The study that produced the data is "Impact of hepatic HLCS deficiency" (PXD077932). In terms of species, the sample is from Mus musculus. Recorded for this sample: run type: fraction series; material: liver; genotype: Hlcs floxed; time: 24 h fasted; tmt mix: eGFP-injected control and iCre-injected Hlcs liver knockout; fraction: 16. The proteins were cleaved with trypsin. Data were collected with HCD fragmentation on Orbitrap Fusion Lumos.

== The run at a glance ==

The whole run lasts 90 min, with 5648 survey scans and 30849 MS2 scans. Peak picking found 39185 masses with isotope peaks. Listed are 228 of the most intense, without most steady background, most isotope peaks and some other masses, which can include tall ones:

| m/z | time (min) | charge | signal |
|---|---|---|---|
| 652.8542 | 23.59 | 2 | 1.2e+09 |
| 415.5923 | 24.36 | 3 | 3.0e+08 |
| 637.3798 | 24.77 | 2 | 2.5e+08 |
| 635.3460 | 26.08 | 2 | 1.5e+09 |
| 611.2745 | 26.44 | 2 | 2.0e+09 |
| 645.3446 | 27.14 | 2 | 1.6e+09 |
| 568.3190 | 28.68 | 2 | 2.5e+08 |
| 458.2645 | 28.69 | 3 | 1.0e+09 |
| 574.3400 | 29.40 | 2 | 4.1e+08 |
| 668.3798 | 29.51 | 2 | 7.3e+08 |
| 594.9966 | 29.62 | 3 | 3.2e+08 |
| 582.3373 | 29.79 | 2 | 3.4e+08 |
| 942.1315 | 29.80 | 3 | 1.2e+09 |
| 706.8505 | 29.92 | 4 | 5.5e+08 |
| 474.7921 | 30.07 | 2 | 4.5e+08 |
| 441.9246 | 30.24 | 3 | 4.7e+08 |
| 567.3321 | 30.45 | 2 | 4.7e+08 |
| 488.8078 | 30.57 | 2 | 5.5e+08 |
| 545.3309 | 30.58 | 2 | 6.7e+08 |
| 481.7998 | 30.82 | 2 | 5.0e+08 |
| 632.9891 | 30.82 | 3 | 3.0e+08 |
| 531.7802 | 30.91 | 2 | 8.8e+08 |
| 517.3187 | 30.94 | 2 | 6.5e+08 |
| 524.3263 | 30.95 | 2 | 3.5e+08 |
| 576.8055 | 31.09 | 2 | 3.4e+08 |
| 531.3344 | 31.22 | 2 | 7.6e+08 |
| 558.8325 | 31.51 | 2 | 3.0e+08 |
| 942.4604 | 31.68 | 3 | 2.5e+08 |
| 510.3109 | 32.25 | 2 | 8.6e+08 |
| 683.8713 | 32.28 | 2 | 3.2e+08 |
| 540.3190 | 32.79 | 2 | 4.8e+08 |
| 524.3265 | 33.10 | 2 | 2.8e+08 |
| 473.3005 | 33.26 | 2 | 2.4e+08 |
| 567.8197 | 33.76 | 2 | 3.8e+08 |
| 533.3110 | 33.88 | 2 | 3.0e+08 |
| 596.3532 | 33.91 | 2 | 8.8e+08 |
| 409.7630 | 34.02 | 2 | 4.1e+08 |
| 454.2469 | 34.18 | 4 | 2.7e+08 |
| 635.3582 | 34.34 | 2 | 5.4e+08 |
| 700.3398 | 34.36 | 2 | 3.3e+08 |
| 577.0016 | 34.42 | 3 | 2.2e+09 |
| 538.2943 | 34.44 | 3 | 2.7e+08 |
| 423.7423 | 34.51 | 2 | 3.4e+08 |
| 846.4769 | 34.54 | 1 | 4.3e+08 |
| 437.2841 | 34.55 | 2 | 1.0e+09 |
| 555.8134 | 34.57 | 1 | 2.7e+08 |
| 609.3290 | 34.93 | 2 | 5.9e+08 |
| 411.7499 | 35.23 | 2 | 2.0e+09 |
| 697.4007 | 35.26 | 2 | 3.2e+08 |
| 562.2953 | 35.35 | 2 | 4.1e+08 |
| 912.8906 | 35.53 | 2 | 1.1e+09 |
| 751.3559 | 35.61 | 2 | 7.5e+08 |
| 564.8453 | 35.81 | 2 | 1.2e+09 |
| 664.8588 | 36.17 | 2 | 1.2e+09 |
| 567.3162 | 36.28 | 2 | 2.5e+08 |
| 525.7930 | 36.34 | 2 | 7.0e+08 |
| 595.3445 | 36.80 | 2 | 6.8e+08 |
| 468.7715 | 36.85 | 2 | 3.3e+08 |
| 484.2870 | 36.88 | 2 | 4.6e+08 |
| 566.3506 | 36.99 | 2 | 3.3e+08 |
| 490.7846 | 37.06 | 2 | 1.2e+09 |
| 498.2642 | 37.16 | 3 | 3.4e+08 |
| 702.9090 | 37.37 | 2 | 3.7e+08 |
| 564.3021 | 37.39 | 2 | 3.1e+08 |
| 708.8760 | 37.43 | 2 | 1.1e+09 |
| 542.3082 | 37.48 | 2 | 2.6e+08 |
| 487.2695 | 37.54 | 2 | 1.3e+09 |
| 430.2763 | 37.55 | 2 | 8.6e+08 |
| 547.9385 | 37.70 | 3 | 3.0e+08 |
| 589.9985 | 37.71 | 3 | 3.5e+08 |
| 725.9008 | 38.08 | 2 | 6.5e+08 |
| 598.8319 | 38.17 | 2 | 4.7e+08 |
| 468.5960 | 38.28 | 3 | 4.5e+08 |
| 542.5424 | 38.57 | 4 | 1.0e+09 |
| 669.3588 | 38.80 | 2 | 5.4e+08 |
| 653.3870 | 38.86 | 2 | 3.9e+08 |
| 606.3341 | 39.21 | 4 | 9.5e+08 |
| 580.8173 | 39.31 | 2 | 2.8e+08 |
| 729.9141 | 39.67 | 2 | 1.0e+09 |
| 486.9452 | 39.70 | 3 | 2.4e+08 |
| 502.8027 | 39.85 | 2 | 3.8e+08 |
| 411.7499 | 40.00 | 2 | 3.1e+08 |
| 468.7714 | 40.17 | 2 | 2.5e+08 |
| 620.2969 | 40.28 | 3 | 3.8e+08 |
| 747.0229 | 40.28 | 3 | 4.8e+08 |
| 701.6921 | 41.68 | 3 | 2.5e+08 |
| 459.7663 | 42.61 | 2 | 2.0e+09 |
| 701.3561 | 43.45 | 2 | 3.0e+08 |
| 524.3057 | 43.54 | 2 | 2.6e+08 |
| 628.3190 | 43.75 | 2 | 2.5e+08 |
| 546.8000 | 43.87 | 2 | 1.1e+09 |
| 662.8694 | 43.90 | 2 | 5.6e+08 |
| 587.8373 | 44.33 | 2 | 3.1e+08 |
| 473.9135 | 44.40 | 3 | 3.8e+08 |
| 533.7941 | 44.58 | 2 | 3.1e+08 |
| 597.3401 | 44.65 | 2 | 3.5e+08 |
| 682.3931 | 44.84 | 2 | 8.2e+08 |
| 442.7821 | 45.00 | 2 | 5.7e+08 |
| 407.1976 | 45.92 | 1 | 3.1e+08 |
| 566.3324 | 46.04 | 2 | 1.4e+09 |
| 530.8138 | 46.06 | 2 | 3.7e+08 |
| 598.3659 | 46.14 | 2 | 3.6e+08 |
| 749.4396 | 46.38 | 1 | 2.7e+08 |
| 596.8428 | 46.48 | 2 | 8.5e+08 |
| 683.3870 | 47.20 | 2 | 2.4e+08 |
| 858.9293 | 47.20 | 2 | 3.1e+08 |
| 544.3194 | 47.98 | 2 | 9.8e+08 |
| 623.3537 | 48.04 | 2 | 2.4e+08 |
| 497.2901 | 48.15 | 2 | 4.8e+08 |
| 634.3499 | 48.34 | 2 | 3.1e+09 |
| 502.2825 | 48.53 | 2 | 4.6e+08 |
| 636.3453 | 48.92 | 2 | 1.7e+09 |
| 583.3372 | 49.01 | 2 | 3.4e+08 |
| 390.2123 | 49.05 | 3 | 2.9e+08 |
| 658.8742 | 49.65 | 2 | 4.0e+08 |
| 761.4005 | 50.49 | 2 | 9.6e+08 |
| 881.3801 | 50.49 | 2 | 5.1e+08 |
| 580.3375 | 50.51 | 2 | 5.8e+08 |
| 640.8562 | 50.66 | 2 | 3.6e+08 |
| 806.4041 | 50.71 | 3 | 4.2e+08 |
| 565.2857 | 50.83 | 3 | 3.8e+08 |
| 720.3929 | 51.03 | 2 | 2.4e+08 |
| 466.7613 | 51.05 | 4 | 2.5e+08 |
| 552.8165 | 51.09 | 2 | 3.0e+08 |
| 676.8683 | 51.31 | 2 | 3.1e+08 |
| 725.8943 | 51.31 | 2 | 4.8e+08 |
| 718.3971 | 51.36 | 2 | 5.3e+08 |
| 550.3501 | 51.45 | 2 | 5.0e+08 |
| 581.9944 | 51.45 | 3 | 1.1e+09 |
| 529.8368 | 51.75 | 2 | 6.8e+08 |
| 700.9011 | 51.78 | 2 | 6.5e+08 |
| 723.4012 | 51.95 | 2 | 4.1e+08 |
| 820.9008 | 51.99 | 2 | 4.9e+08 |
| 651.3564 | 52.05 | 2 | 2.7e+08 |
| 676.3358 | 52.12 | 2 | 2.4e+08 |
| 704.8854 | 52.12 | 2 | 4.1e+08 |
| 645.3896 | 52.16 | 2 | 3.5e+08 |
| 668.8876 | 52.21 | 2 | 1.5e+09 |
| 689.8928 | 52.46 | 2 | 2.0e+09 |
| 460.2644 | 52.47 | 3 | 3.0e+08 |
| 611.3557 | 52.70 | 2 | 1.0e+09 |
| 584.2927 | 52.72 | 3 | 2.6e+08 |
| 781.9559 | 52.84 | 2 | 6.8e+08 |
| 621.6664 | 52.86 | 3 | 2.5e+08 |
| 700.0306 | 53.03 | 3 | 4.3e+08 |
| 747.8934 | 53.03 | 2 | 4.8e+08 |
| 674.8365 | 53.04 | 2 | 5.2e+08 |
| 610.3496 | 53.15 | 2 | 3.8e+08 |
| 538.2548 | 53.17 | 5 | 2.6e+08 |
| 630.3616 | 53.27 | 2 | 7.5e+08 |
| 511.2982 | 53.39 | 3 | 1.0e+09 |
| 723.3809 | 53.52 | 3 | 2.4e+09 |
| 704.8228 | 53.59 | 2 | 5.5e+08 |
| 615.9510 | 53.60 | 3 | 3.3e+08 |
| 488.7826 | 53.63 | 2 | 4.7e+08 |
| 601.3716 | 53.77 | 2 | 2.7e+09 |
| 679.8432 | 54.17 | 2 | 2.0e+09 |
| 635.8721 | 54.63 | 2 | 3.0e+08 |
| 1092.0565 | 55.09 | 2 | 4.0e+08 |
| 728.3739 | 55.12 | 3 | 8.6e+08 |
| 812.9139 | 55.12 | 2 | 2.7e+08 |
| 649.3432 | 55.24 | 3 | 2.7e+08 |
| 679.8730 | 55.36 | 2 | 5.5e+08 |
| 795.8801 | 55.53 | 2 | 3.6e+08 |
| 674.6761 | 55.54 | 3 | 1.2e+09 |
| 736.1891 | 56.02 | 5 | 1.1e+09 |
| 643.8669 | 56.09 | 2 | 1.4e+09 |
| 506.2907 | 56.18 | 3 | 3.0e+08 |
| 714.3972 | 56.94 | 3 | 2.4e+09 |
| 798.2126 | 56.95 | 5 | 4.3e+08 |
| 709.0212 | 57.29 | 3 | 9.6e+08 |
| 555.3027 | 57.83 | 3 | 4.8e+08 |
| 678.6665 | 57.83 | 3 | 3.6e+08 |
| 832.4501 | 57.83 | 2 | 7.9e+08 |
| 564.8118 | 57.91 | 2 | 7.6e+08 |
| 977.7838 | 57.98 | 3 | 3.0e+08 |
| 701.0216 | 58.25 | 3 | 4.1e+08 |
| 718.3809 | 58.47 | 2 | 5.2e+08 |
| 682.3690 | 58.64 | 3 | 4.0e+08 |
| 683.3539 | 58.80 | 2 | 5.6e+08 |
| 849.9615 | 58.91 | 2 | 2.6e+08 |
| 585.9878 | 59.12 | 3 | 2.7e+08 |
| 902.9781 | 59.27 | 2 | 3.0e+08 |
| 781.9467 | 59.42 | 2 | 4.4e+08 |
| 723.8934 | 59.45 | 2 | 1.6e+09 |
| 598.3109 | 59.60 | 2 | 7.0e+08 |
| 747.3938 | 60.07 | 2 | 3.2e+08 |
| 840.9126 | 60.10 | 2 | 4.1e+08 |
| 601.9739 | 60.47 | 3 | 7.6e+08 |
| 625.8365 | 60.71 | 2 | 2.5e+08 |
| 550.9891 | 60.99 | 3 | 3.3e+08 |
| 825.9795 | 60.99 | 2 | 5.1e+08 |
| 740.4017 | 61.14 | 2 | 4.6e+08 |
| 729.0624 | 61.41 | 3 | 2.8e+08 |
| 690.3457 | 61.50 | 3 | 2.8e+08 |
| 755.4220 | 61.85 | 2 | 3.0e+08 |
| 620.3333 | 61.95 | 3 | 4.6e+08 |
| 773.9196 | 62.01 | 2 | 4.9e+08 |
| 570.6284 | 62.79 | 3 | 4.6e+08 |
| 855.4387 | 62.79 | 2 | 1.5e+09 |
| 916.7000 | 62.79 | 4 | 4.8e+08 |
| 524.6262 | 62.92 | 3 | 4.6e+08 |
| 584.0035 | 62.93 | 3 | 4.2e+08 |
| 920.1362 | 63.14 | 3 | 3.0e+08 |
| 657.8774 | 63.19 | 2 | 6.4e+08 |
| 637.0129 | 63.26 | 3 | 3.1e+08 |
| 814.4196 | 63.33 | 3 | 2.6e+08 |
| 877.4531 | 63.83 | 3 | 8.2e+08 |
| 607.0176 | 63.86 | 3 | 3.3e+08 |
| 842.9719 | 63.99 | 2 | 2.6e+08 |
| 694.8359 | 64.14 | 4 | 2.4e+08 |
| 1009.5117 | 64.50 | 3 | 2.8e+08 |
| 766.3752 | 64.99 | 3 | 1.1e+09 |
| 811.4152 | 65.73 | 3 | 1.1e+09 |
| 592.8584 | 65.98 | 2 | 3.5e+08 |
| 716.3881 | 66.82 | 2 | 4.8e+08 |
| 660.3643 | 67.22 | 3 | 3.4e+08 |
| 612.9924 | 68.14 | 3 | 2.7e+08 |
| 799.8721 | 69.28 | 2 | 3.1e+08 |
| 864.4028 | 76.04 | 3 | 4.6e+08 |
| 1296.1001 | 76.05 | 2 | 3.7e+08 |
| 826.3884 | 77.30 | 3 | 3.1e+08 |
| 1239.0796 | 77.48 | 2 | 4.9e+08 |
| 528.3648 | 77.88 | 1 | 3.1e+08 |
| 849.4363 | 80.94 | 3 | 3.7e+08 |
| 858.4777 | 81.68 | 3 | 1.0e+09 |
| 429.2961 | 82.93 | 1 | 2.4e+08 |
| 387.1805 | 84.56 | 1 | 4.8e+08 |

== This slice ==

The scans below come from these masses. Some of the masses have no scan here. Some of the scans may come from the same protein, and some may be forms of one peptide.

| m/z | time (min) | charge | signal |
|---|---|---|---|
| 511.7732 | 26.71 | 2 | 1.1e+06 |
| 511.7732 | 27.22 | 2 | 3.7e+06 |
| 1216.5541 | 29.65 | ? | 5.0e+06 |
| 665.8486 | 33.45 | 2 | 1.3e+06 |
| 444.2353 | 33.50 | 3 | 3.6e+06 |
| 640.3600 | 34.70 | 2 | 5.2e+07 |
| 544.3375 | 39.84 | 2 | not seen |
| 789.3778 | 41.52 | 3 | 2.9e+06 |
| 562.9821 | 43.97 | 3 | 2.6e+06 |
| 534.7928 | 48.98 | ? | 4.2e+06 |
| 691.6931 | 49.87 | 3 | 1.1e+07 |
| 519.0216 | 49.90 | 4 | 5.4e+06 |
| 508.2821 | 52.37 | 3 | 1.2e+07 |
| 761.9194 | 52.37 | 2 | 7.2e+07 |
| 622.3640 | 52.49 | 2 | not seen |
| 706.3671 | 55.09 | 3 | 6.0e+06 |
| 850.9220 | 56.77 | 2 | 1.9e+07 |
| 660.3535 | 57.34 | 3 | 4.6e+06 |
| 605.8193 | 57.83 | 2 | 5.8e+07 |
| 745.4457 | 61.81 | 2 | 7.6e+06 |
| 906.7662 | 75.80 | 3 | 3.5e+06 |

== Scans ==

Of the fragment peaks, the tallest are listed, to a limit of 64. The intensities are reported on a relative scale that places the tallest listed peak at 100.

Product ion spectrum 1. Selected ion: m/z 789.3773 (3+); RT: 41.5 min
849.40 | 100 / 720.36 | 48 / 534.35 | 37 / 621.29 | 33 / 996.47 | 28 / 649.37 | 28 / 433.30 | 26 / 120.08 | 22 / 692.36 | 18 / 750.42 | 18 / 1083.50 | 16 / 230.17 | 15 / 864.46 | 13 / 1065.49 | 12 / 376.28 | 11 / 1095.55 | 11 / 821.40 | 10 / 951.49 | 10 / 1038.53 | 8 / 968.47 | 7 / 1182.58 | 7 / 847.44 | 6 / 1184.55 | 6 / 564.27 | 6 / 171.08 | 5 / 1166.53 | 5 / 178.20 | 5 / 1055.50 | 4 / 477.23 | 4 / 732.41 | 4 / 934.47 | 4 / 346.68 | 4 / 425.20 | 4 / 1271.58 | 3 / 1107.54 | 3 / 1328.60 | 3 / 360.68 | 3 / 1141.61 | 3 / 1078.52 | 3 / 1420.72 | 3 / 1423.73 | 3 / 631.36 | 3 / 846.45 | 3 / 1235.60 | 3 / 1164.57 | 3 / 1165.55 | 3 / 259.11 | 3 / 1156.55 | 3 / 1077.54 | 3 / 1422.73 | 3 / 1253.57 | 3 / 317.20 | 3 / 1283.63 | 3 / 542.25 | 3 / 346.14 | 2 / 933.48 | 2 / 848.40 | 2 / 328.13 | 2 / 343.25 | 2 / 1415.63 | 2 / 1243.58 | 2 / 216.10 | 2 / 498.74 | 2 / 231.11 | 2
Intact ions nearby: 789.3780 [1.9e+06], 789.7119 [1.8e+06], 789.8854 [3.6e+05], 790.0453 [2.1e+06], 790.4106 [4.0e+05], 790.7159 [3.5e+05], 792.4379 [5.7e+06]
Peak labels: y1 376.28, y2 433.30, y3 534.35, y4 649.37, y5 750.42, y6 864.46, y7 951.49, y8 1038.53, y9 1095.55, y10 1182.58, y11 1283.63, b1 317.20, b2 477.23, b3 564.27, b4 621.29, b5 720.36, b6 849.40, b7 996.47, b8 1083.50, b9 1184.55, b10 1271.58, b11 1328.60, b12 1415.63, y4-H2O 631.36, y5-H2O 732.41, y6-H2O 846.45, y6-NH3 847.44, y7-H2O 933.48, y7-NH3 934.47, y9-H2O 1077.54, y9-NH3 1078.52, y10-H2O 1164.57, y10-NH3 1165.55, b8-H2O 1065.49, b9-H2O 1166.53, b10-H2O 1253.57, a5 692.36, a6 821.40, a7 968.47, a8 1055.50, a9 1156.55, a10 1243.58, internal NT 216.10, imm F 120.08, whole tag 230.17
Match: (tmt)-SC(cam)SGVEFSTSGSSNTDTGK(tmt)
Certainty: 0.99

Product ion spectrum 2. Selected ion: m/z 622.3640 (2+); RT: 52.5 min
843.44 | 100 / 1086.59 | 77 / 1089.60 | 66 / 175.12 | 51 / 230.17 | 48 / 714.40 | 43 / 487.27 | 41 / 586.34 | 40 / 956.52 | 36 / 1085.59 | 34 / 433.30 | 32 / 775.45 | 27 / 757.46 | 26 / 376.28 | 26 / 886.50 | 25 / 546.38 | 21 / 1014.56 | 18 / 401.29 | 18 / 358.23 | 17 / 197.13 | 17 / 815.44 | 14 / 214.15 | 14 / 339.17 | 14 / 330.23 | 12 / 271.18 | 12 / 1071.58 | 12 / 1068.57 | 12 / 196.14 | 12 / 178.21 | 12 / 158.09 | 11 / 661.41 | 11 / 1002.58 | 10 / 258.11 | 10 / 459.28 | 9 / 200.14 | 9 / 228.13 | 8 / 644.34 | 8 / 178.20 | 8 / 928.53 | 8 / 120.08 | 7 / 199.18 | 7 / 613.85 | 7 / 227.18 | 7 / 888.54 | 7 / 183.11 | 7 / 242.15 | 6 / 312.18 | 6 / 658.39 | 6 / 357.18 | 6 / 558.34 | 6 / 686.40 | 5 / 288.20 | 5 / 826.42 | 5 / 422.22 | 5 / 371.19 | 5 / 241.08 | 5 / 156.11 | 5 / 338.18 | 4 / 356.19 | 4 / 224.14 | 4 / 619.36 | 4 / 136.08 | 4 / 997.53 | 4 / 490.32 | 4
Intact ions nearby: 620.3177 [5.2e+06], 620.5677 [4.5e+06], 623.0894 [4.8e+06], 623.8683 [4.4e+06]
Peak labels: y1 175.12, y2 288.20, y3 401.29, y5 658.39, y6 757.46, y7 886.50, b1 358.23, b2 487.27, b3 586.34, b4 714.40, b5 843.44, b6 956.52, y1-NH3 158.09, y2-NH3 271.18, b5-NH3 826.42, a1 330.23, a2 459.28, a3 558.34, a4 686.40, a5 815.44, a6 928.53, precursor-NH3^2 613.85, internal LL-CO 199.18, internal VQ-CO 200.14, internal LL 227.18, internal VQ 228.13, internal QE 258.11, internal EVQ-H2O 339.17, internal EVQ 357.18, internal QEL 371.19, whole tag 230.17
Match: (tmt)-QEVQELLR
Certainty: 0.99

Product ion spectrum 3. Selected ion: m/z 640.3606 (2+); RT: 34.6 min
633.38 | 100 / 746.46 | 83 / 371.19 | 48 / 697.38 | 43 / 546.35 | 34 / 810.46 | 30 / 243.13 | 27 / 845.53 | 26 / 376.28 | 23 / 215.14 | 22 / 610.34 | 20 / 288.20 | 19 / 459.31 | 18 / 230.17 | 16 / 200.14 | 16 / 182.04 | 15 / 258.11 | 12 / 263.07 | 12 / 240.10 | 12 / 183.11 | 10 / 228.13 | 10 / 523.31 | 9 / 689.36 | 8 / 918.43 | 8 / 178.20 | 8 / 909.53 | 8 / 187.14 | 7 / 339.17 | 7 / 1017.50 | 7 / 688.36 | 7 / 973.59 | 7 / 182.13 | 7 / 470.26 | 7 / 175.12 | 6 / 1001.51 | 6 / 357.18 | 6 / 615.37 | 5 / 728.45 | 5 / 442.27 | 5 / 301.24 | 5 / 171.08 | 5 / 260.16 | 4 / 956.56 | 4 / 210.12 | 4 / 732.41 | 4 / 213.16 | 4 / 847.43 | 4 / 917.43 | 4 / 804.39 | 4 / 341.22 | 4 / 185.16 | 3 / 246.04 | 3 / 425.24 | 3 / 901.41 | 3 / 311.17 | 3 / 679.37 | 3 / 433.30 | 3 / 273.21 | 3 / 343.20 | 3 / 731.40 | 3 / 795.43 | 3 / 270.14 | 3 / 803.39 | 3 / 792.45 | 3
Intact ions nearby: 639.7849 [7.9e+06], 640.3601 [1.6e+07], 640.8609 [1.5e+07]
Peak labels: y1 376.28, y2 523.31, y3 610.34, y4 697.38, y5 810.46, y6 909.53, b2 243.13, b3 371.19, b4 470.26, y2-CH4SO 459.31, y3-CH4SO 546.35, y4-CH4SO 633.38, y4-H2O 679.37, y5-CH4SO 746.46, y5-H2O 792.45, y6-CH4SO 845.53, y7-CH4SO 973.59, a2 215.14, a3 343.20, a4 442.27, internal EQV-H2O 339.17, internal QVL 341.22, internal EQV 357.18, whole tag 230.17
Match: LEQVLSSM(ox)K(tmt)
Certainty: 0.99

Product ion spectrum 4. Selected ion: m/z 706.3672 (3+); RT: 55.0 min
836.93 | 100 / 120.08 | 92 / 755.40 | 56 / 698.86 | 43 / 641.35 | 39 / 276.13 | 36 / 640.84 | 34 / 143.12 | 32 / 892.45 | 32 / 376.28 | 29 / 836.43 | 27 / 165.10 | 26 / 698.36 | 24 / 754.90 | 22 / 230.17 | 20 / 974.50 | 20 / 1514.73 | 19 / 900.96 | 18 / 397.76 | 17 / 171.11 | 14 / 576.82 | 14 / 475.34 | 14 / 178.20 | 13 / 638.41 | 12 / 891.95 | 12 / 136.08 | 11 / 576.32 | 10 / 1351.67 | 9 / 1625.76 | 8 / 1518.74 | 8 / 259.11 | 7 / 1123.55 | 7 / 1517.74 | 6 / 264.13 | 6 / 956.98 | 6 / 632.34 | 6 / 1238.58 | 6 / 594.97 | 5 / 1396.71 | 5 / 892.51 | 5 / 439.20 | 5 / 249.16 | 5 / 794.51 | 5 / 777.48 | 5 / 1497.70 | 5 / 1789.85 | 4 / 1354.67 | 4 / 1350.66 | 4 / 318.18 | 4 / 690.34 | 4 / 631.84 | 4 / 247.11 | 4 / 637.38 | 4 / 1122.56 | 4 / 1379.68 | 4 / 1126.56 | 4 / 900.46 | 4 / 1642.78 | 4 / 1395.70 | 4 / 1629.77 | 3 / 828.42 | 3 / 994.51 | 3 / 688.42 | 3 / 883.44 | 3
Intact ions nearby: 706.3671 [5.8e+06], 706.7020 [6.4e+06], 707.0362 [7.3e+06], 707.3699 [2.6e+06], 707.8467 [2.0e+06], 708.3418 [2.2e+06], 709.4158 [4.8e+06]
Peak labels: y1 376.28, y2 475.34, y3 638.41, y4 794.51, y4^2 397.76, y7^2 576.32, y8^2 640.84, y9 1395.70, y9^2 698.36, y10^2 754.90, y11^2 836.43, y12^2 900.46, b2 171.11, b3 318.18, y4-NH3 777.48, y5-NH3 892.51, y8-H2O^2 631.84, y8-NH3^2 632.34, y12-NH3^2 891.95, a2 143.12, internal FQ 276.13, internal FQY 439.20, imm F 120.08, imm Y 136.08, whole tag 230.17, y7^2 13C 576.82, y8^2 13C 641.35, y9 13C 1396.71
Match: AVFQYIDENQDRYVK(tmt)
Certainty: 0.99

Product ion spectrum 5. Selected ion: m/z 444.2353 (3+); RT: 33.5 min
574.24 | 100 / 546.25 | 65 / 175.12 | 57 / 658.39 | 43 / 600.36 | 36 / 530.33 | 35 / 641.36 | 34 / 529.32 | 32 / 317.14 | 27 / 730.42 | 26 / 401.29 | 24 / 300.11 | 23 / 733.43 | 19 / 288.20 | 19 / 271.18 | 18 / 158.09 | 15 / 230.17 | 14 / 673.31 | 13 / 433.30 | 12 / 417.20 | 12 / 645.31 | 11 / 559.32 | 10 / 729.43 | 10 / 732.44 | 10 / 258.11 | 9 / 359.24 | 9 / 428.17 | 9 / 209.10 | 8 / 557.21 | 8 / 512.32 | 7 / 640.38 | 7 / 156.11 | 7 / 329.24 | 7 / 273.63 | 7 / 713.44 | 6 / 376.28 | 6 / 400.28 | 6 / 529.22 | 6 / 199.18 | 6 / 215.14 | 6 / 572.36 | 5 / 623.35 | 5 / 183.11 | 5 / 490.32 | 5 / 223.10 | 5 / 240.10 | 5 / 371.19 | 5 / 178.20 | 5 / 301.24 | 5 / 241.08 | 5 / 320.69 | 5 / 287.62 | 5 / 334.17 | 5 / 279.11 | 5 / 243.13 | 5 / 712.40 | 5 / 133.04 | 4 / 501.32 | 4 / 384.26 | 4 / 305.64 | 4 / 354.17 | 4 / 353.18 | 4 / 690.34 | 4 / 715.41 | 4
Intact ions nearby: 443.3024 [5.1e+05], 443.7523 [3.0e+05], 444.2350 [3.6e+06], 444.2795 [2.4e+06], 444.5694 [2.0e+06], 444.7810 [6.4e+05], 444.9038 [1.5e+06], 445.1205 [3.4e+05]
Relative to scan 2, this peptide measures about 86.97 Da heavier. Shared peaks include scan 2's y1, y2, y3 and y5. Shifted by that mass: scan 2's b2 to 574.24 (b4 here), b3 to 673.31 (b5 here).
Peak labels: y1 175.12, y2 288.20, y3 401.29, y4 530.33, y5 658.39, b2 317.14, b3^2 223.10, b4 574.24, b4^2 287.62, b5 673.31, y1-NH3 158.09, y2-NH3 271.18, y3-NH3 384.26, y4-H2O 512.32, y5-H2O 640.38, y5-NH3 641.36, y5-H2O^2 320.69, b2-NH3 300.11, b3-NH3 428.17, b4-NH3 557.21, b4-NH3^2 279.11, a1 133.04, a3 417.20, a4 546.25, a5 645.31, internal EL-CO 215.14, internal QE-H2O 240.10, internal EL 243.13, internal QE 258.11, internal QEL-H2O 353.18, internal QEL 371.19
Match: C(cam)RQEVQELLR
Certainty: 0.99

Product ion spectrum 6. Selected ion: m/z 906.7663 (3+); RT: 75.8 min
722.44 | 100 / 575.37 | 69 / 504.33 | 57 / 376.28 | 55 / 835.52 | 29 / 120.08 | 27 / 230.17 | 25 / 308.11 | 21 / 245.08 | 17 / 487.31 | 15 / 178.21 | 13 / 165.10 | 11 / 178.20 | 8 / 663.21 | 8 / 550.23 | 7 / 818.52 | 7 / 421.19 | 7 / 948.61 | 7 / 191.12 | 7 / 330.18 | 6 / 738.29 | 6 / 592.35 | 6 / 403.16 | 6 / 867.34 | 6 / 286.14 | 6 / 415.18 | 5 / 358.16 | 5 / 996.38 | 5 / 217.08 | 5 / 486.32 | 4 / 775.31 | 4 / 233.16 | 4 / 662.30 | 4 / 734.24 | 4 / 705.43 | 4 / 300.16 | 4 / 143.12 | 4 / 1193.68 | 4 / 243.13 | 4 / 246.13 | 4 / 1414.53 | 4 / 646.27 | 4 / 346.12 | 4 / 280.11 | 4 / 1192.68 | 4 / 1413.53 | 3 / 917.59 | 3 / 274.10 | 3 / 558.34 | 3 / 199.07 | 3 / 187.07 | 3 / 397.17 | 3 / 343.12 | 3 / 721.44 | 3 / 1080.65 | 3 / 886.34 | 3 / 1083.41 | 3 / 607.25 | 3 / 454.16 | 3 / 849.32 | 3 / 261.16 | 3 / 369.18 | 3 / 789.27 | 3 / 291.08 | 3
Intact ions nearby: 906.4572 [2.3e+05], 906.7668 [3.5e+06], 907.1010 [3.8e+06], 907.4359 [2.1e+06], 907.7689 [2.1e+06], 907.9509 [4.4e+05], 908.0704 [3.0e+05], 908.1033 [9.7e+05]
Peak labels: y1 376.28, y2 504.33, y3 575.37, y4 722.44, y5 835.52, y6 948.61, y8 1192.68, b2 308.11, b3 421.19, b4 550.23, b5 607.25, b6 738.29, b7 867.34, b8 996.38, b9 1083.41, b13 1413.53, y2-H2O 486.32, y2-NH3 487.31, y3-NH3 558.34, a2 280.11, internal EG 187.07, internal ES-H2O 199.07, internal ES 217.08, internal IF-CO 233.16, internal LE 243.13, internal DE 245.08, internal IF 261.16, internal ESG 274.10, internal GLD 286.14, internal LEG 300.16, internal EES 346.12, internal LDE 358.16, internal C(cam)LE 403.16, internal EGLD 415.18, imm F 120.08, whole tag 230.17, y8 13C 1193.68, b13 13C 1414.53
Match: FC(cam)LEGMEESGSEGLDELIFAQK(tmt)
Certainty: 0.99

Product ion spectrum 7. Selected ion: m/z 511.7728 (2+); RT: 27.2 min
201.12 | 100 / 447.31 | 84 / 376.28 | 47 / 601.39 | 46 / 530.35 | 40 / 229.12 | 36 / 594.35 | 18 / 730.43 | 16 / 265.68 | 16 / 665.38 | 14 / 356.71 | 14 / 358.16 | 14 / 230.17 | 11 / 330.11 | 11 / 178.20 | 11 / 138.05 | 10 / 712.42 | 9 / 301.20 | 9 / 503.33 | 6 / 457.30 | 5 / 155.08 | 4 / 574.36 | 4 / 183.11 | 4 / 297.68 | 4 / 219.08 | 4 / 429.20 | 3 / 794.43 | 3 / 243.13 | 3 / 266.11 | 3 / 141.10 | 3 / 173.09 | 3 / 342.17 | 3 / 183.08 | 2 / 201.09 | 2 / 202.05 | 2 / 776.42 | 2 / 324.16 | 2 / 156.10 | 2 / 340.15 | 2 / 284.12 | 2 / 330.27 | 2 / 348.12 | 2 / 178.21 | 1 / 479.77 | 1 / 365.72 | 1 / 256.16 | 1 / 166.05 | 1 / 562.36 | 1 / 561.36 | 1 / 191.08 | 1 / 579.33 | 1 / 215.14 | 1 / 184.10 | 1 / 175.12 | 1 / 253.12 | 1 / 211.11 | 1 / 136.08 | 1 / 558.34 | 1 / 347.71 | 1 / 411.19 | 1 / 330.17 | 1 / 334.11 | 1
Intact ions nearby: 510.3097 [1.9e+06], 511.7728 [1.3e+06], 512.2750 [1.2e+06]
Peak labels: y1 376.28, y2 447.31, y3 594.35, y4 665.38, y5 794.43, b2 229.12, b3 358.16, b4 429.20, y3-CH4SO 530.35, y4-CH4SO 601.39, y5-CH4SO 730.43, y5-H2O 776.42, b2-H2O 211.11, b3-H2O 340.15, b4-H2O 411.19, a2 201.12, a3 330.17, precursor-CH4SO^2 479.77, internal EA-CO 173.09, internal EA-H2O 183.08, internal AM(ox)-CO 191.08, internal EA 201.09, internal LE-CO 215.14, internal AM(ox) 219.08, internal LE 243.13, internal EAM(ox)-H2O 330.11, internal EAM(ox) 348.12, whole tag 230.17
Match: DLEAM(ox)AK(tmt)
Certainty: 0.99

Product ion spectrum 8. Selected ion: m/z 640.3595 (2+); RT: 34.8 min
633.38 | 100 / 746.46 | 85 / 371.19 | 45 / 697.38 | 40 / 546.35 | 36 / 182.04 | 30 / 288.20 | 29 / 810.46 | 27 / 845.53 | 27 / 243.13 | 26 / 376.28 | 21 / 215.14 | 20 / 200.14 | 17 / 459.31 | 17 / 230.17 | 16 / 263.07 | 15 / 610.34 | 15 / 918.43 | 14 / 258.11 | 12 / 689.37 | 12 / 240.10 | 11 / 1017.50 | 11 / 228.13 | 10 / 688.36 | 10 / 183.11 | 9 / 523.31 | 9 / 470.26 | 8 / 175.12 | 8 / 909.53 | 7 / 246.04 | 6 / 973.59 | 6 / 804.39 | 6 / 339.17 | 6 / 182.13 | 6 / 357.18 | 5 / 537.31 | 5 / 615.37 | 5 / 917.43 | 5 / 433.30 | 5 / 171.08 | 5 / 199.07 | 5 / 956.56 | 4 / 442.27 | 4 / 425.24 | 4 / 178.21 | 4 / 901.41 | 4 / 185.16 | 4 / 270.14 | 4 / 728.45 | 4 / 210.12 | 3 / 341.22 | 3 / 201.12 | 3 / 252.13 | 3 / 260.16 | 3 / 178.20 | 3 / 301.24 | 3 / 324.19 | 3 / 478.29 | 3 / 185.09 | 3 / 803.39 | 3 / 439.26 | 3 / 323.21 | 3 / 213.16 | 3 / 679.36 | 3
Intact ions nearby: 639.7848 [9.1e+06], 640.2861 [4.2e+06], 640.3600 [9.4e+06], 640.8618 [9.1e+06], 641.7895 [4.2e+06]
Same precursor as scan 3 and at about the same time. Shared peaks include scan 3's b3, b4, y1, y2, y3, y4, y5 and y6.
Peak labels: y1 376.28, y2 523.31, y3 610.34, y4 697.38, y5 810.46, y6 909.53, b2 243.13, b3 371.19, b4 470.26, y2-CH4SO 459.31, y3-CH4SO 546.35, y4-CH4SO 633.38, y4-H2O 679.36, y5-CH4SO 746.46, y6-CH4SO 845.53, y7-CH4SO 973.59, a2 215.14, a4 442.27, internal EQV-H2O 339.17, internal QVL 341.22, internal EQV 357.18, whole tag 230.17
Match: LEQVLSSM(ox)K(tmt)
Certainty: 0.99

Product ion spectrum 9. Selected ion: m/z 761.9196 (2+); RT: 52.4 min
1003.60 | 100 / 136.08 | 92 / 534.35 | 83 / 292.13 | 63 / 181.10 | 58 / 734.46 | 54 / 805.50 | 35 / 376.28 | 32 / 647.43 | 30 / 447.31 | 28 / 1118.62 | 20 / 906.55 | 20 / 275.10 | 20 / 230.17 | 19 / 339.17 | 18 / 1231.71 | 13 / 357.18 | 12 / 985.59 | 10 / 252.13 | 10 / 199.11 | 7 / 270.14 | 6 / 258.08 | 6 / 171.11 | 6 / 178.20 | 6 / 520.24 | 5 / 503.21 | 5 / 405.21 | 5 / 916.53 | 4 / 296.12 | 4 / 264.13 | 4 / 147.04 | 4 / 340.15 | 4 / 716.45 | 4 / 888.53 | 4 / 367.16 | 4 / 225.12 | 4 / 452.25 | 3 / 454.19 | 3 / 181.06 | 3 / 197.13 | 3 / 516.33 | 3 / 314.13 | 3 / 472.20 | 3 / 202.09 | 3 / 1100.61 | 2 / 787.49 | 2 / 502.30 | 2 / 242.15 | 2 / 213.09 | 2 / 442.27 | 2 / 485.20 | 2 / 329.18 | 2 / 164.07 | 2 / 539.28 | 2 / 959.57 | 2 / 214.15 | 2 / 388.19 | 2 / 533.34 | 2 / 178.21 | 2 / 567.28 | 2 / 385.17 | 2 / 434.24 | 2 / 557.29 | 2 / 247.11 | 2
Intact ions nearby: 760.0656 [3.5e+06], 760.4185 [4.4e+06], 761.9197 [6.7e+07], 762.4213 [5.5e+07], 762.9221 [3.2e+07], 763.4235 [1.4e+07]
Peak labels: y1 376.28, y2 447.31, y3 534.35, y4 647.43, y5 734.46, y6 805.50, y7 906.55, y8 1003.60, y8^2 502.30, y9 1118.62, y10 1231.71, b2 292.13, b3 405.21, b4 520.24, y3-H2O 516.33, y5-H2O 716.45, y6-H2O 787.49, y7-H2O 888.53, y8-H2O 985.59, y9-H2O 1100.61, b2-NH3 275.10, b3-NH3 388.19, b4-NH3 503.21, a2 264.13, internal PT-CO 171.11, internal PT-H2O 181.10, internal PT 199.11, internal DP 213.09, internal QL-CO 214.15, internal QL 242.15, internal PTA-H2O 252.13, internal PTA 270.14, internal DPT-H2O 296.12, internal DPT 314.13, internal QLD 357.18, internal DPTA 385.17, internal PTASIS 557.29, imm Y 136.08, whole tag 230.17
Match: YQLDPTASISAK(tmt)
Certainty: 0.99

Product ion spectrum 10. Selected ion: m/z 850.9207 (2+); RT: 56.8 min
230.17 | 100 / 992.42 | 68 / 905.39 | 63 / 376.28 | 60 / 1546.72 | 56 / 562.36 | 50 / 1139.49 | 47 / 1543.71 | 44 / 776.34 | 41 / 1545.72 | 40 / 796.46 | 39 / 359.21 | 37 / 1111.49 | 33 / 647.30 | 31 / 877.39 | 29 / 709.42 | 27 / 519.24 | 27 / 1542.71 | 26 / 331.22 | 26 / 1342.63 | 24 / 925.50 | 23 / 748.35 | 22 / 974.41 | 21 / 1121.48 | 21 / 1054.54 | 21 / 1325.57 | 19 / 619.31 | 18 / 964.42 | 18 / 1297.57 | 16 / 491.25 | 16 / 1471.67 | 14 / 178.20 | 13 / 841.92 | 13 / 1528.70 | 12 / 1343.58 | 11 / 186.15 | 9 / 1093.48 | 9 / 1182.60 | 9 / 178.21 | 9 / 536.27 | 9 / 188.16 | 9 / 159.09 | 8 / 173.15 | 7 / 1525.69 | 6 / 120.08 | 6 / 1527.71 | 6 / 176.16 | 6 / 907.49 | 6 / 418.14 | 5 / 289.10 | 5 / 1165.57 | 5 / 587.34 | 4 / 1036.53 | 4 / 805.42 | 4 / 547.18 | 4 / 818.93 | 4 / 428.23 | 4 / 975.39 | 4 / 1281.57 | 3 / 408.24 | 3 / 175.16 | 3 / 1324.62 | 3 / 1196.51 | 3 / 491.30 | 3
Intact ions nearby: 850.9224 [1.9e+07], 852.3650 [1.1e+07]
Peak labels: y1 376.28, y2 562.36, y3 709.42, y4 796.46, y5 925.50, y6 1054.54, y7 1182.60, y8 1342.63, b1 359.21, b2 519.24, b3 647.30, b4 776.34, b5 905.39, b6 992.42, b7 1139.49, b8 1325.57, y5-H2O 907.49, y6-H2O 1036.53, y7-NH3 1165.57, y8-H2O 1324.62, b6-H2O 974.41, b6-NH3 975.39, b7-H2O 1121.48, a1 331.22, a2 491.25, a3 619.31, a4 748.35, a5 877.39, a6 964.42, a7 1111.49, a8 1297.57, precursor-H2O^2 841.92, internal C(cam)Q 289.10, internal C(cam)QE 418.14, internal C(cam)QEE 547.18, imm F 120.08, imm W 159.09, whole tag 230.17
Match: (tmt)-EC(cam)QEESFWK(tmt)
Certainty: 0.99

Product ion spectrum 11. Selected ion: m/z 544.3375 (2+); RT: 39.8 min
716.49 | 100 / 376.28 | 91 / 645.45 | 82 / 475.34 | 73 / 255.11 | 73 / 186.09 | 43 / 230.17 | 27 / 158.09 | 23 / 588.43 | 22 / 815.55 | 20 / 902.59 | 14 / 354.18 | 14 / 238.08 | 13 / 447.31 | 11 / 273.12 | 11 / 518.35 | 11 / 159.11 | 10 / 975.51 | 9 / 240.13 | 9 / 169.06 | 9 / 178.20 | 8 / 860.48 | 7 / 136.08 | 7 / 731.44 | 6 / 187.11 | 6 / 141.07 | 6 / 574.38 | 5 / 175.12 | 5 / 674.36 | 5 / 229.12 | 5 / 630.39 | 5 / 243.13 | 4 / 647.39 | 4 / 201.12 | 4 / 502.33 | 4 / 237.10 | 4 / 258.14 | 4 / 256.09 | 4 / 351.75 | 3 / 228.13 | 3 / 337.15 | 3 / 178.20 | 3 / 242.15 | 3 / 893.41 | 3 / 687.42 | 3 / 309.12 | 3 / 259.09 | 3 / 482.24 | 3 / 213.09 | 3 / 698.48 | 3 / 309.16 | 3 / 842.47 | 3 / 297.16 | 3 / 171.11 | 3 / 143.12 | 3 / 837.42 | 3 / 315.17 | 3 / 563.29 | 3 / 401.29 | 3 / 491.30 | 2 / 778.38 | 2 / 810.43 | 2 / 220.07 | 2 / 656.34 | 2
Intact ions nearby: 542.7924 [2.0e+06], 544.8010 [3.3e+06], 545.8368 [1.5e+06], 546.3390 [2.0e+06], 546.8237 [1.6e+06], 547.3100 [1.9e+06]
Peak labels: y1 376.28, y2 475.34, y3 588.43, y4 645.45, y5 716.49, y6 815.55, y7 902.59, b2 186.09, b3 273.12, b2-NH3 169.06, b3-H2O 255.11, b3-NH3 256.09, b4-H2O 354.18, b6-H2O 482.24, a2 158.09, internal VA-CO 143.12, internal SV-CO 159.11, internal VA 171.11, internal SV 187.11, internal VAG 228.13, internal ASV-H2O 240.13, internal AGL 242.15, internal ASV 258.14, internal SVAG 315.17, whole tag 230.17
Match: NASVAGLVK(tmt)
Certainty: 0.99

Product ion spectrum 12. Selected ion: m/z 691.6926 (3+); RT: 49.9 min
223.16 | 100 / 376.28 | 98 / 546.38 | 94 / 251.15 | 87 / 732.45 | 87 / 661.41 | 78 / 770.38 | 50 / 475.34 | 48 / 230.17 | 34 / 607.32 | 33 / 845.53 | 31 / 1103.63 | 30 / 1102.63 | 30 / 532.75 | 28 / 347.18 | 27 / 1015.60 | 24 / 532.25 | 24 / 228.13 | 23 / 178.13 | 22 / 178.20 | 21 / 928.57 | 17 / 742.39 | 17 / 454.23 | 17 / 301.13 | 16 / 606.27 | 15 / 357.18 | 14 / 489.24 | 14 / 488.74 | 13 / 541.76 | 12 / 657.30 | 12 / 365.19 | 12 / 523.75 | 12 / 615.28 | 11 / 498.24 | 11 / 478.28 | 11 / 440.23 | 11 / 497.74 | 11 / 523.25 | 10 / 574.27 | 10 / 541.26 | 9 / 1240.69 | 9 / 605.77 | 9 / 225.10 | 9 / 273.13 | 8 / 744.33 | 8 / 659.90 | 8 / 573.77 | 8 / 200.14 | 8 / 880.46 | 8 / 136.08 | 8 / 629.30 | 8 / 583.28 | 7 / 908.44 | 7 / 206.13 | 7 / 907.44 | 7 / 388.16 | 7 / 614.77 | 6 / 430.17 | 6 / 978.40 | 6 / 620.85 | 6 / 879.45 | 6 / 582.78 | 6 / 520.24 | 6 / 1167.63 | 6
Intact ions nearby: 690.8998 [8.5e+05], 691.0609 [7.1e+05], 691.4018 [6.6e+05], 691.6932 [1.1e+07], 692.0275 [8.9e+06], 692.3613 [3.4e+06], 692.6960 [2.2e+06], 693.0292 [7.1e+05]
Peak labels: y1 376.28, y2 475.34, y3 546.38, y4 661.41, y5 732.45, y6 845.53, b2 251.15, b3 365.19, b4 478.28, b5 607.32, b6 770.38, b7 907.44, b7^2 454.23, b8^2 497.74, b9^2 541.26, b10^2 614.77, y7-CH4SO 928.57, y8-CH4SO 1015.60, y9-CH4SO 1102.63, b3-H2O 347.18, b8-H2O^2 488.74, b9-H2O^2 532.25, b10-H2O^2 605.77, a2 223.16, a6 742.39, a7 879.45, internal LN-CO 200.14, internal HS 225.10, internal LN 228.13, internal YH-CO 273.13, internal YH 301.13, internal NLE 357.18, internal YHS 388.16, internal EYH 430.17, internal NLEY 520.24, imm Y 136.08, whole tag 230.17, b8-H2O^2 13C 489.24, b8^2 13C 498.24, b9-H2O^2 13C 532.75, b9^2 13C 541.76, b7 13C 908.44, y9-CH4SO 13C 1103.63
Match: HLNLEYHSSM(ox)IADAVK(tmt)
Certainty: 0.99

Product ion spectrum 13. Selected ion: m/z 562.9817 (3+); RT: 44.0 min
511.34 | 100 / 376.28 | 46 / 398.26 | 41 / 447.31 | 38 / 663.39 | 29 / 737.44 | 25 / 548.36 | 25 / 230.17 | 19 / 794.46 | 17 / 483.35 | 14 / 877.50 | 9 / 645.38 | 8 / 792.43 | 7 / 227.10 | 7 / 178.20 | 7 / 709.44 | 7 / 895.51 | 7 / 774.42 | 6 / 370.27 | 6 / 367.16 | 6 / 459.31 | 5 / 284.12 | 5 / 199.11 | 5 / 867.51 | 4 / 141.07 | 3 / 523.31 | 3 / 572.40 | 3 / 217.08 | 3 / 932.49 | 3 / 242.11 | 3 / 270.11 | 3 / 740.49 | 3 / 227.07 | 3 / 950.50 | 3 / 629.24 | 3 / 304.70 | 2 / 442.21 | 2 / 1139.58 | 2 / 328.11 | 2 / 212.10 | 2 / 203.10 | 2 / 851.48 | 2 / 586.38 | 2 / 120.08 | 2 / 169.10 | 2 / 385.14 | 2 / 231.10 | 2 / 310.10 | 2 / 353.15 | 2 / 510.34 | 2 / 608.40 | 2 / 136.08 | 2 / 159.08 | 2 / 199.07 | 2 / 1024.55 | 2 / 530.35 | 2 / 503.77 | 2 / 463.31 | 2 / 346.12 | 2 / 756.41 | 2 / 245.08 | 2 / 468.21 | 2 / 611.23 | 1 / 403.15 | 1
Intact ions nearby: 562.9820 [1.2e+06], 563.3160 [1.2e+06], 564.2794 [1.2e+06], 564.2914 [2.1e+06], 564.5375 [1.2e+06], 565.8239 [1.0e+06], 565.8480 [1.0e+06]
Peak labels: y1 376.28, y2 447.31, y3 548.36, y4 663.39, y5 792.43, y7 950.50, b2 398.26, b3 511.34, b4 608.40, b5 737.44, b6 794.46, b7 895.51, b8 1024.55, b9 1139.58, y3-H2O 530.35, y4-H2O 645.38, y5-H2O 774.42, y7-H2O 932.49, b7-H2O 877.50, a2 370.27, a3 483.35, a5 709.44, a7 867.51, internal GT-H2O 141.07, internal GT 159.08, internal DT-H2O 199.07, internal PE-CO 199.11, internal TE-CO 203.10, internal DT 217.08, internal ED-H2O 227.07, internal PE 227.10, internal TE 231.10, internal ED 245.08, internal PEG 284.12, internal TED-H2O 328.11, internal TED 346.12, internal GTED 403.15, internal PEGTED 629.24, whole tag 230.17
Match: (tmt)-PALPEGTEDTAK(tmt)
Certainty: 0.99

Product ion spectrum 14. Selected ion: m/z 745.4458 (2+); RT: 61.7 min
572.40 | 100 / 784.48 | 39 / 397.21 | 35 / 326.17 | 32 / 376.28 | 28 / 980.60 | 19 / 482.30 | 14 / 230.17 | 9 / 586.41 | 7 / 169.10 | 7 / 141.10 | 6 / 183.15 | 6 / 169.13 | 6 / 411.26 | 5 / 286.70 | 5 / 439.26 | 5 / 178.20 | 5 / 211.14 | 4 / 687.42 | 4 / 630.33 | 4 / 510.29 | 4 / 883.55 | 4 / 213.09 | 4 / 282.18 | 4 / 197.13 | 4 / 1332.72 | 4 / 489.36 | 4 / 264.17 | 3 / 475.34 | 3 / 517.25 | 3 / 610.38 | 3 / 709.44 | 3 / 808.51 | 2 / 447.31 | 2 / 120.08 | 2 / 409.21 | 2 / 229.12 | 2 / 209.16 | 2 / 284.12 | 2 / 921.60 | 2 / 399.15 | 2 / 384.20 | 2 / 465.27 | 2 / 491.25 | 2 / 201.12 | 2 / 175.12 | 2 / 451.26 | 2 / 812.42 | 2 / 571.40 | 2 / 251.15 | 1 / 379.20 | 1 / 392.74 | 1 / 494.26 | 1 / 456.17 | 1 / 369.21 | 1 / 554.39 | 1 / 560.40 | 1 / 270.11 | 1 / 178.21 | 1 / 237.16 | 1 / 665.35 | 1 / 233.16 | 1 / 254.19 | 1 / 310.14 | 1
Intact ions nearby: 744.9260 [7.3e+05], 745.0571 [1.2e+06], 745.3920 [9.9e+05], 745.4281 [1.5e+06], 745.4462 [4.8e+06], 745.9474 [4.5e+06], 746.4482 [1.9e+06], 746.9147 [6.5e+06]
Peak labels: y1 376.28, y2 475.34, y3 572.40, y4 687.42, y5 784.48, y6 883.55, y7 980.60, b2 169.10, b3 282.18, b4 397.21, b5 510.29, y3-H2O 554.39, b3-H2O 264.17, b4-H2O 379.20, a2 141.10, a3 254.19, a4 369.21, a5 482.30, internal PV-CO 169.13, internal PL-CO 183.15, internal PV 197.13, internal LD-CO 201.12, internal PL 211.14, internal PD 213.09, internal LD 229.12, internal PDP 310.14, internal PLD 326.17, internal PVPD 409.21, internal PLDI 439.26, whole tag 230.17
Match: APLDIPVPDPVK(tmt)
Certainty: 0.99

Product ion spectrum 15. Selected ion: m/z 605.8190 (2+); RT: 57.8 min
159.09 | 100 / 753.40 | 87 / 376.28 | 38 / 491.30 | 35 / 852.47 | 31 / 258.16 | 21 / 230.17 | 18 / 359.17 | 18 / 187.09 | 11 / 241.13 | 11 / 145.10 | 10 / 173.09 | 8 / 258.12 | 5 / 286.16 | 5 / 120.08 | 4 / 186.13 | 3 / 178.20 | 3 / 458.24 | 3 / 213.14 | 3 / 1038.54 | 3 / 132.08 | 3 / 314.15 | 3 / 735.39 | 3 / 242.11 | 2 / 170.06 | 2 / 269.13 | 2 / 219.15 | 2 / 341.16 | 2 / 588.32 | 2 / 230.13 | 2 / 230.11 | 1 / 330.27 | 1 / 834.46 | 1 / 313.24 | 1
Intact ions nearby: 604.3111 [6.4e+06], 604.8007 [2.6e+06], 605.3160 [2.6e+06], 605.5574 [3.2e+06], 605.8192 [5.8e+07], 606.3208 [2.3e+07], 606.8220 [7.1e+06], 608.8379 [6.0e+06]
Peak labels: y1 376.28, y2 491.30, y4 753.40, y5 852.47, y6 1038.54, b2 173.09, b3 359.17, b4 458.24, y3-H2O 588.32, y4-H2O 735.39, y5-H2O 834.46, b3-H2O 341.16, a2 145.10, internal AW-CO 230.13, internal AW 258.12, internal WV-CO 258.16, internal WV 286.16, imm F 120.08, imm W 159.09, whole tag 230.17
Match: TAWVFDDK(tmt)
Certainty: 0.99

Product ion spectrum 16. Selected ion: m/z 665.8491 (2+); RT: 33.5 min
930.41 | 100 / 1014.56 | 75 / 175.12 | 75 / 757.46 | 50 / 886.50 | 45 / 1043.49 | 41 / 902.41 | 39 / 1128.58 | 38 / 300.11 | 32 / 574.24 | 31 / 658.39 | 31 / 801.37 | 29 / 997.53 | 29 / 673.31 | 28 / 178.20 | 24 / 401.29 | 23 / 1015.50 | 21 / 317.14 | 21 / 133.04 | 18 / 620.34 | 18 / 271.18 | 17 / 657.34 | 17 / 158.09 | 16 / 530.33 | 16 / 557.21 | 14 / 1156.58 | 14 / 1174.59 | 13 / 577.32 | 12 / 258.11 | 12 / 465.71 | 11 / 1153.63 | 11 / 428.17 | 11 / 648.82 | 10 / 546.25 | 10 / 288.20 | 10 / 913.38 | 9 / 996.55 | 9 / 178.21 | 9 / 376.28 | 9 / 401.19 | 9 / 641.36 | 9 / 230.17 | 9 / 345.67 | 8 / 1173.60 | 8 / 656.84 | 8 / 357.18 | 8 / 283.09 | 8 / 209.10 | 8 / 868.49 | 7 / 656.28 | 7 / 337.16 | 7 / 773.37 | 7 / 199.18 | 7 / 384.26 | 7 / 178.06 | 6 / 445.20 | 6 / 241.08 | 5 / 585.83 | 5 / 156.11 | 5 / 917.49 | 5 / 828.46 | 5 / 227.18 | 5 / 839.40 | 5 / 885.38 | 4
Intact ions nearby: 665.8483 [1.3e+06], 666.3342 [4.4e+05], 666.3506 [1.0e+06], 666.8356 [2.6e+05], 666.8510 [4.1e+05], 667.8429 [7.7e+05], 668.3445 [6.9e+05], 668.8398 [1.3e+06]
Same neutral mass as scan 5, at another charge and at about the same time. Shared peaks include that scan's b2, b4, b5, y1, y2, y3, y4 and y5.
Peak labels: y1 175.12, y2 288.20, y3 401.29, y4 530.33, y5 658.39, y6 757.46, y7 886.50, y8 1014.56, y9^2 585.83, b2 317.14, b3 445.20, b4 574.24, b5 673.31, b5^2 337.16, b6 801.37, b6^2 401.19, b7 930.41, b7^2 465.71, b8 1043.49, b9 1156.58, y1-NH3 158.09, y2-NH3 271.18, y3-NH3 384.26, y5-NH3 641.36, y7-H2O 868.49, y8-H2O 996.55, y8-NH3 997.53, y9-NH3 1153.63, y9-NH3^2 577.32, b2-NH3 300.11, b3-NH3 428.17, b4-NH3 557.21, b5-NH3 656.28, b7-NH3 913.38, a1 133.04, a4 546.25, a6 773.37, a7 902.41, a8 1015.50, a9 1128.58, precursor-H2O^2 656.84, precursor-NH3^2 657.34, internal LL-CO 199.18, internal LL 227.18, internal QE 258.11, internal QEV 357.18
Match: C(cam)RQEVQELLR
Certainty: 0.99

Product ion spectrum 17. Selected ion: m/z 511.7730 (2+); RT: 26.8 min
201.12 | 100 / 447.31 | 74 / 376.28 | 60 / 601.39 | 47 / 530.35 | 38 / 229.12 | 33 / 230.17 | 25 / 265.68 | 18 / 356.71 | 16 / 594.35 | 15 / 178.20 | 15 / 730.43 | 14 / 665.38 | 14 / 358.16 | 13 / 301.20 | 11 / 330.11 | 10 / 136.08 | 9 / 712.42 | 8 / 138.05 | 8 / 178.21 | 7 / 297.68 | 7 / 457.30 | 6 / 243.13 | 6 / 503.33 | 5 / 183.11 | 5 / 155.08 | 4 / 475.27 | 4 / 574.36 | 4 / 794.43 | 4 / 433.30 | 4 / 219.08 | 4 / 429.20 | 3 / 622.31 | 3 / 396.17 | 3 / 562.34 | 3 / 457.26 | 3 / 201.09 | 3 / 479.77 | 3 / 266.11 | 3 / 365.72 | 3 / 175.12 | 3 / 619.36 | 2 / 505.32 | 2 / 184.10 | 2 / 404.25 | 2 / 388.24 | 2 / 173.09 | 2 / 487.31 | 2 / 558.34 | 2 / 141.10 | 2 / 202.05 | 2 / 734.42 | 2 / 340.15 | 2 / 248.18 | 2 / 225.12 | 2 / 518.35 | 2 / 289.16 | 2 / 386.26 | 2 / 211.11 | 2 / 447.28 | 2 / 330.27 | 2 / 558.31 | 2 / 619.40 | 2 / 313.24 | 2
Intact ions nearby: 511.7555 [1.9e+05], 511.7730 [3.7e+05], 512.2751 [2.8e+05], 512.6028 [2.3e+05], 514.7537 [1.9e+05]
The same precursor as scan 7 and at about the same time. The peaks in common include that scan's b2, b3, b4, y1, y2, y3, y4 and y5.
Peak labels: y1 376.28, y2 447.31, y3 594.35, y4 665.38, y5 794.43, b2 229.12, b3 358.16, b4 429.20, y3-CH4SO 530.35, y4-CH4SO 601.39, y5-CH4SO 730.43, b2-H2O 211.11, b3-H2O 340.15, a2 201.12, precursor-CH4SO^2 479.77, internal EA-CO 173.09, internal EA 201.09, internal AM(ox) 219.08, internal LE-H2O 225.12, internal LE 243.13, whole tag 230.17
Match: DLEAM(ox)AK(tmt)
Certainty: 0.99

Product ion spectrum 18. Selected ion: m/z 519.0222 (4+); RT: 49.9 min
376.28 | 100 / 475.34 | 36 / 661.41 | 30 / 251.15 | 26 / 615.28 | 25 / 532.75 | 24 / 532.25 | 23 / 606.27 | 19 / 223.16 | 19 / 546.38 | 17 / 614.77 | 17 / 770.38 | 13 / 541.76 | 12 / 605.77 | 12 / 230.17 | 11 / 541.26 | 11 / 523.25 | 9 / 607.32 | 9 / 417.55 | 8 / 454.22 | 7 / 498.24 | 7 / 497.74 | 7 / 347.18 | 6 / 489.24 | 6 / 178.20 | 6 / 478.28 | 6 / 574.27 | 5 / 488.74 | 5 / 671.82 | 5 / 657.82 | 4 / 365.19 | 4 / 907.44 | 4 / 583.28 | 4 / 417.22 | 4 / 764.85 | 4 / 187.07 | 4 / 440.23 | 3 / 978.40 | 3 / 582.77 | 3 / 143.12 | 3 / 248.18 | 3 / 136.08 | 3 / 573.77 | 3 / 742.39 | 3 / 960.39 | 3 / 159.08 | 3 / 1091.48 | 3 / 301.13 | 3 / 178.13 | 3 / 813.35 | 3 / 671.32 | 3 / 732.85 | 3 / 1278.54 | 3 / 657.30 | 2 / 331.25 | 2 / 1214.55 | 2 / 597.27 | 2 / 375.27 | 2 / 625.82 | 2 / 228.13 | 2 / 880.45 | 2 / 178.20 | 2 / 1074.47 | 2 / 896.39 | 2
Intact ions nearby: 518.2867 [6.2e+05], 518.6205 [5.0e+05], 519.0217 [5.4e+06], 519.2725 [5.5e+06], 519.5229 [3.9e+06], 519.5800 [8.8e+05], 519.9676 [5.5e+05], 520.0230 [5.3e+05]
The same neutral mass as scan 12, in a different charge state and at about the same time. The peaks in common include that scan's b7^2, b8^2, b9^2, b10^2, y1, y2, y3 and y4.
Peak labels: y1 376.28, y2 475.34, y3 546.38, y4 661.41, b2 251.15, b3 365.19, b4 478.28, b5 607.32, b6 770.38, b7 907.44, b7^2 454.22, b8^2 497.74, b9^2 541.26, b10^2 614.77, b11^2 671.32, b3-H2O 347.18, b8-H2O^2 488.74, b9-H2O^2 532.25, b10-H2O^2 605.77, a2 223.16, a6 742.39, internal AD-CO 159.08, internal AD 187.07, internal LN 228.13, internal YH 301.13, imm Y 136.08, whole tag 230.17, b8-H2O^2 13C 489.24, b8^2 13C 498.24, b9-H2O^2 13C 532.75, b9^2 13C 541.76, b10^2 13C 615.28
Match: HLNLEYHSSM(ox)IADAVK(tmt)
Certainty: 0.99

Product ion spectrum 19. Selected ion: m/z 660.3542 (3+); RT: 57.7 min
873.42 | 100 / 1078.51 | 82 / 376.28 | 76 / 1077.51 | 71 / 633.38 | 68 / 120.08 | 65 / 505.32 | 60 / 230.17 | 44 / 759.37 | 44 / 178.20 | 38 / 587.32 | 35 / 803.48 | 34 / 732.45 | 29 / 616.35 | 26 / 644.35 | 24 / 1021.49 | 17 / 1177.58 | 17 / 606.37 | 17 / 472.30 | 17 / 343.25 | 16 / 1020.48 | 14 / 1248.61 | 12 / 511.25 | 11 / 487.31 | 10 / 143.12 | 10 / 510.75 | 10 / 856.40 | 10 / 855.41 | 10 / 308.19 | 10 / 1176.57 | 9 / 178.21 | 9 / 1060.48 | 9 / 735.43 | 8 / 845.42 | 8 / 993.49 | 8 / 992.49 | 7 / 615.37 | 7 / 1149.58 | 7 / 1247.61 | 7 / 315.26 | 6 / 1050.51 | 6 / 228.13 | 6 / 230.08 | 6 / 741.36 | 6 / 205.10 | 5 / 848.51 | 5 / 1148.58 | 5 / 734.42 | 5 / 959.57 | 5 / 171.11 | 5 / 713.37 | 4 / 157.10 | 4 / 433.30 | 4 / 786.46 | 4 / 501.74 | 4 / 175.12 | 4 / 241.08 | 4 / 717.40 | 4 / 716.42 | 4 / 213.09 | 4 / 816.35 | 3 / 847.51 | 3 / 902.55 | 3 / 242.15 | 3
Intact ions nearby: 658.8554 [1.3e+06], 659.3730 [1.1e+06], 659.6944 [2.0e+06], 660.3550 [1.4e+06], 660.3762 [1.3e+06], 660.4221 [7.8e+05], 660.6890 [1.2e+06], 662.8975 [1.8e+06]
Peak labels: y1 376.28, y2 505.32, y3 633.38, y4 732.45, y5 803.48, y6 902.55, y7 959.57, b1 343.25, b2 472.30, b3 587.32, b4 644.35, b5 759.37, b6 873.42, b7 1020.48, b8 1077.51, b9 1176.57, b10 1247.61, y2-H2O 487.31, y3-H2O 615.37, y3-NH3 616.35, y3-H2O^2 308.19, y5-NH3 786.46, b5-H2O 741.36, b6-H2O 855.41, b8-NH3 1060.48, a1 315.26, a6 845.42, a7 992.49, a9 1148.58, internal VA-CO 143.12, internal GV 157.10, internal VA 171.11, internal FG 205.10, internal VQ 228.13, internal N(deam)N 230.08, imm F 120.08, whole tag 230.17, b6-H2O 13C 856.40, a7 13C 993.49, b7 13C 1021.49, b8 13C 1078.51, a9 13C 1149.58
Match: (tmt)-IEDGN(deam)NFGVAVQEK(tmt)
Certainty: 0.98

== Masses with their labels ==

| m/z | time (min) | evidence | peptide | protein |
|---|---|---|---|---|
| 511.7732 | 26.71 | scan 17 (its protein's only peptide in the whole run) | DLEAM(ox)AK(tmt) | Surf1 (rests on one peptide) |
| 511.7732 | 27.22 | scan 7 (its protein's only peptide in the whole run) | DLEAM(ox)AK(tmt) | Surf1 (rests on one peptide) |
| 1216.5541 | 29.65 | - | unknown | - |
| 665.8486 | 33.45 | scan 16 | C(cam)RQEVQELLR | Cyp4f14 |
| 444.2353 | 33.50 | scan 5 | C(cam)RQEVQELLR | Cyp4f14 |
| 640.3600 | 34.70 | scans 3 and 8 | LEQVLSSM(ox)K(tmt) | Idh3b |
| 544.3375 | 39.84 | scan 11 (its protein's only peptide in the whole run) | NASVAGLVK(tmt) | Fadd (rests on one peptide) |
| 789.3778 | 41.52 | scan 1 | (tmt)-SC(cam)SGVEFSTSGSSNTDTGK(tmt) | Vdac2 |
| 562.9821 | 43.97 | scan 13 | (tmt)-PALPEGTEDTAK(tmt) | Gsn |
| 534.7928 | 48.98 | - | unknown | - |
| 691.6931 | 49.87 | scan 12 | HLNLEYHSSM(ox)IADAVK(tmt) | Idh3b |
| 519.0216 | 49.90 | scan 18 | HLNLEYHSSM(ox)IADAVK(tmt) | Idh3b |
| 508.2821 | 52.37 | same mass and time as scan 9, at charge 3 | YQLDPTASISAK(tmt) | Vdac2 |
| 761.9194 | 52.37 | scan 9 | YQLDPTASISAK(tmt) | Vdac2 |
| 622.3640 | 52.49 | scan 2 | (tmt)-QEVQELLR | Cyp4f14 |
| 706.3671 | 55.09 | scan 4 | AVFQYIDENQDRYVK(tmt) | Cndp2 |
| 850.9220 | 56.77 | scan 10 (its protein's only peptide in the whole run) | (tmt)-EC(cam)QEESFWK(tmt) | Ociad2 (rests on one peptide) |
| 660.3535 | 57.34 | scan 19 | (tmt)-IEDGN(deam)NFGVAVQEK(tmt) | Psme1 |
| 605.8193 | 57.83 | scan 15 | TAWVFDDK(tmt) | Eif2s1 |
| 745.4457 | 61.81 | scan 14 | APLDIPVPDPVK(tmt) | Psme1 |
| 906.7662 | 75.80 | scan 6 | FC(cam)LEGMEESGSEGLDELIFAQK(tmt) | Cndp2 |

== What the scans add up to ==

- Scans 1 and 9: 2 peptides of Non-selective voltage-gated ion channel VDAC2 (Vdac2, Q60930). These scans cover residues 47-65 and 237-248 of its 295 residues.
- Scans 2, 5 and 16: 2 peptides of Leukotriene-B4 omega-hydroxylase 3 (Cyp4f14, Q9EP75). These scans cover residues 354-363 of its 524 residues.
- Scans 3, 8, 12 and 18: 2 peptides of Isocitrate dehydrogenase [NAD] subunit, mitochondrial (Idh3b, Q91VA7). These scans cover residues 96-104 and 334-349 of its 384 residues.
- Scans 4 and 6: 2 peptides of Cytosolic non-specific dipeptidase (Cndp2, Q9D1A2). These scans cover residues 6-20 and 160-181 of its 475 residues.
- Scans 14 and 19: 2 peptides of Proteasome activator complex subunit 1 (Psme1, P97371). These scans cover residues 59-70 and 142-155 of its 249 residues.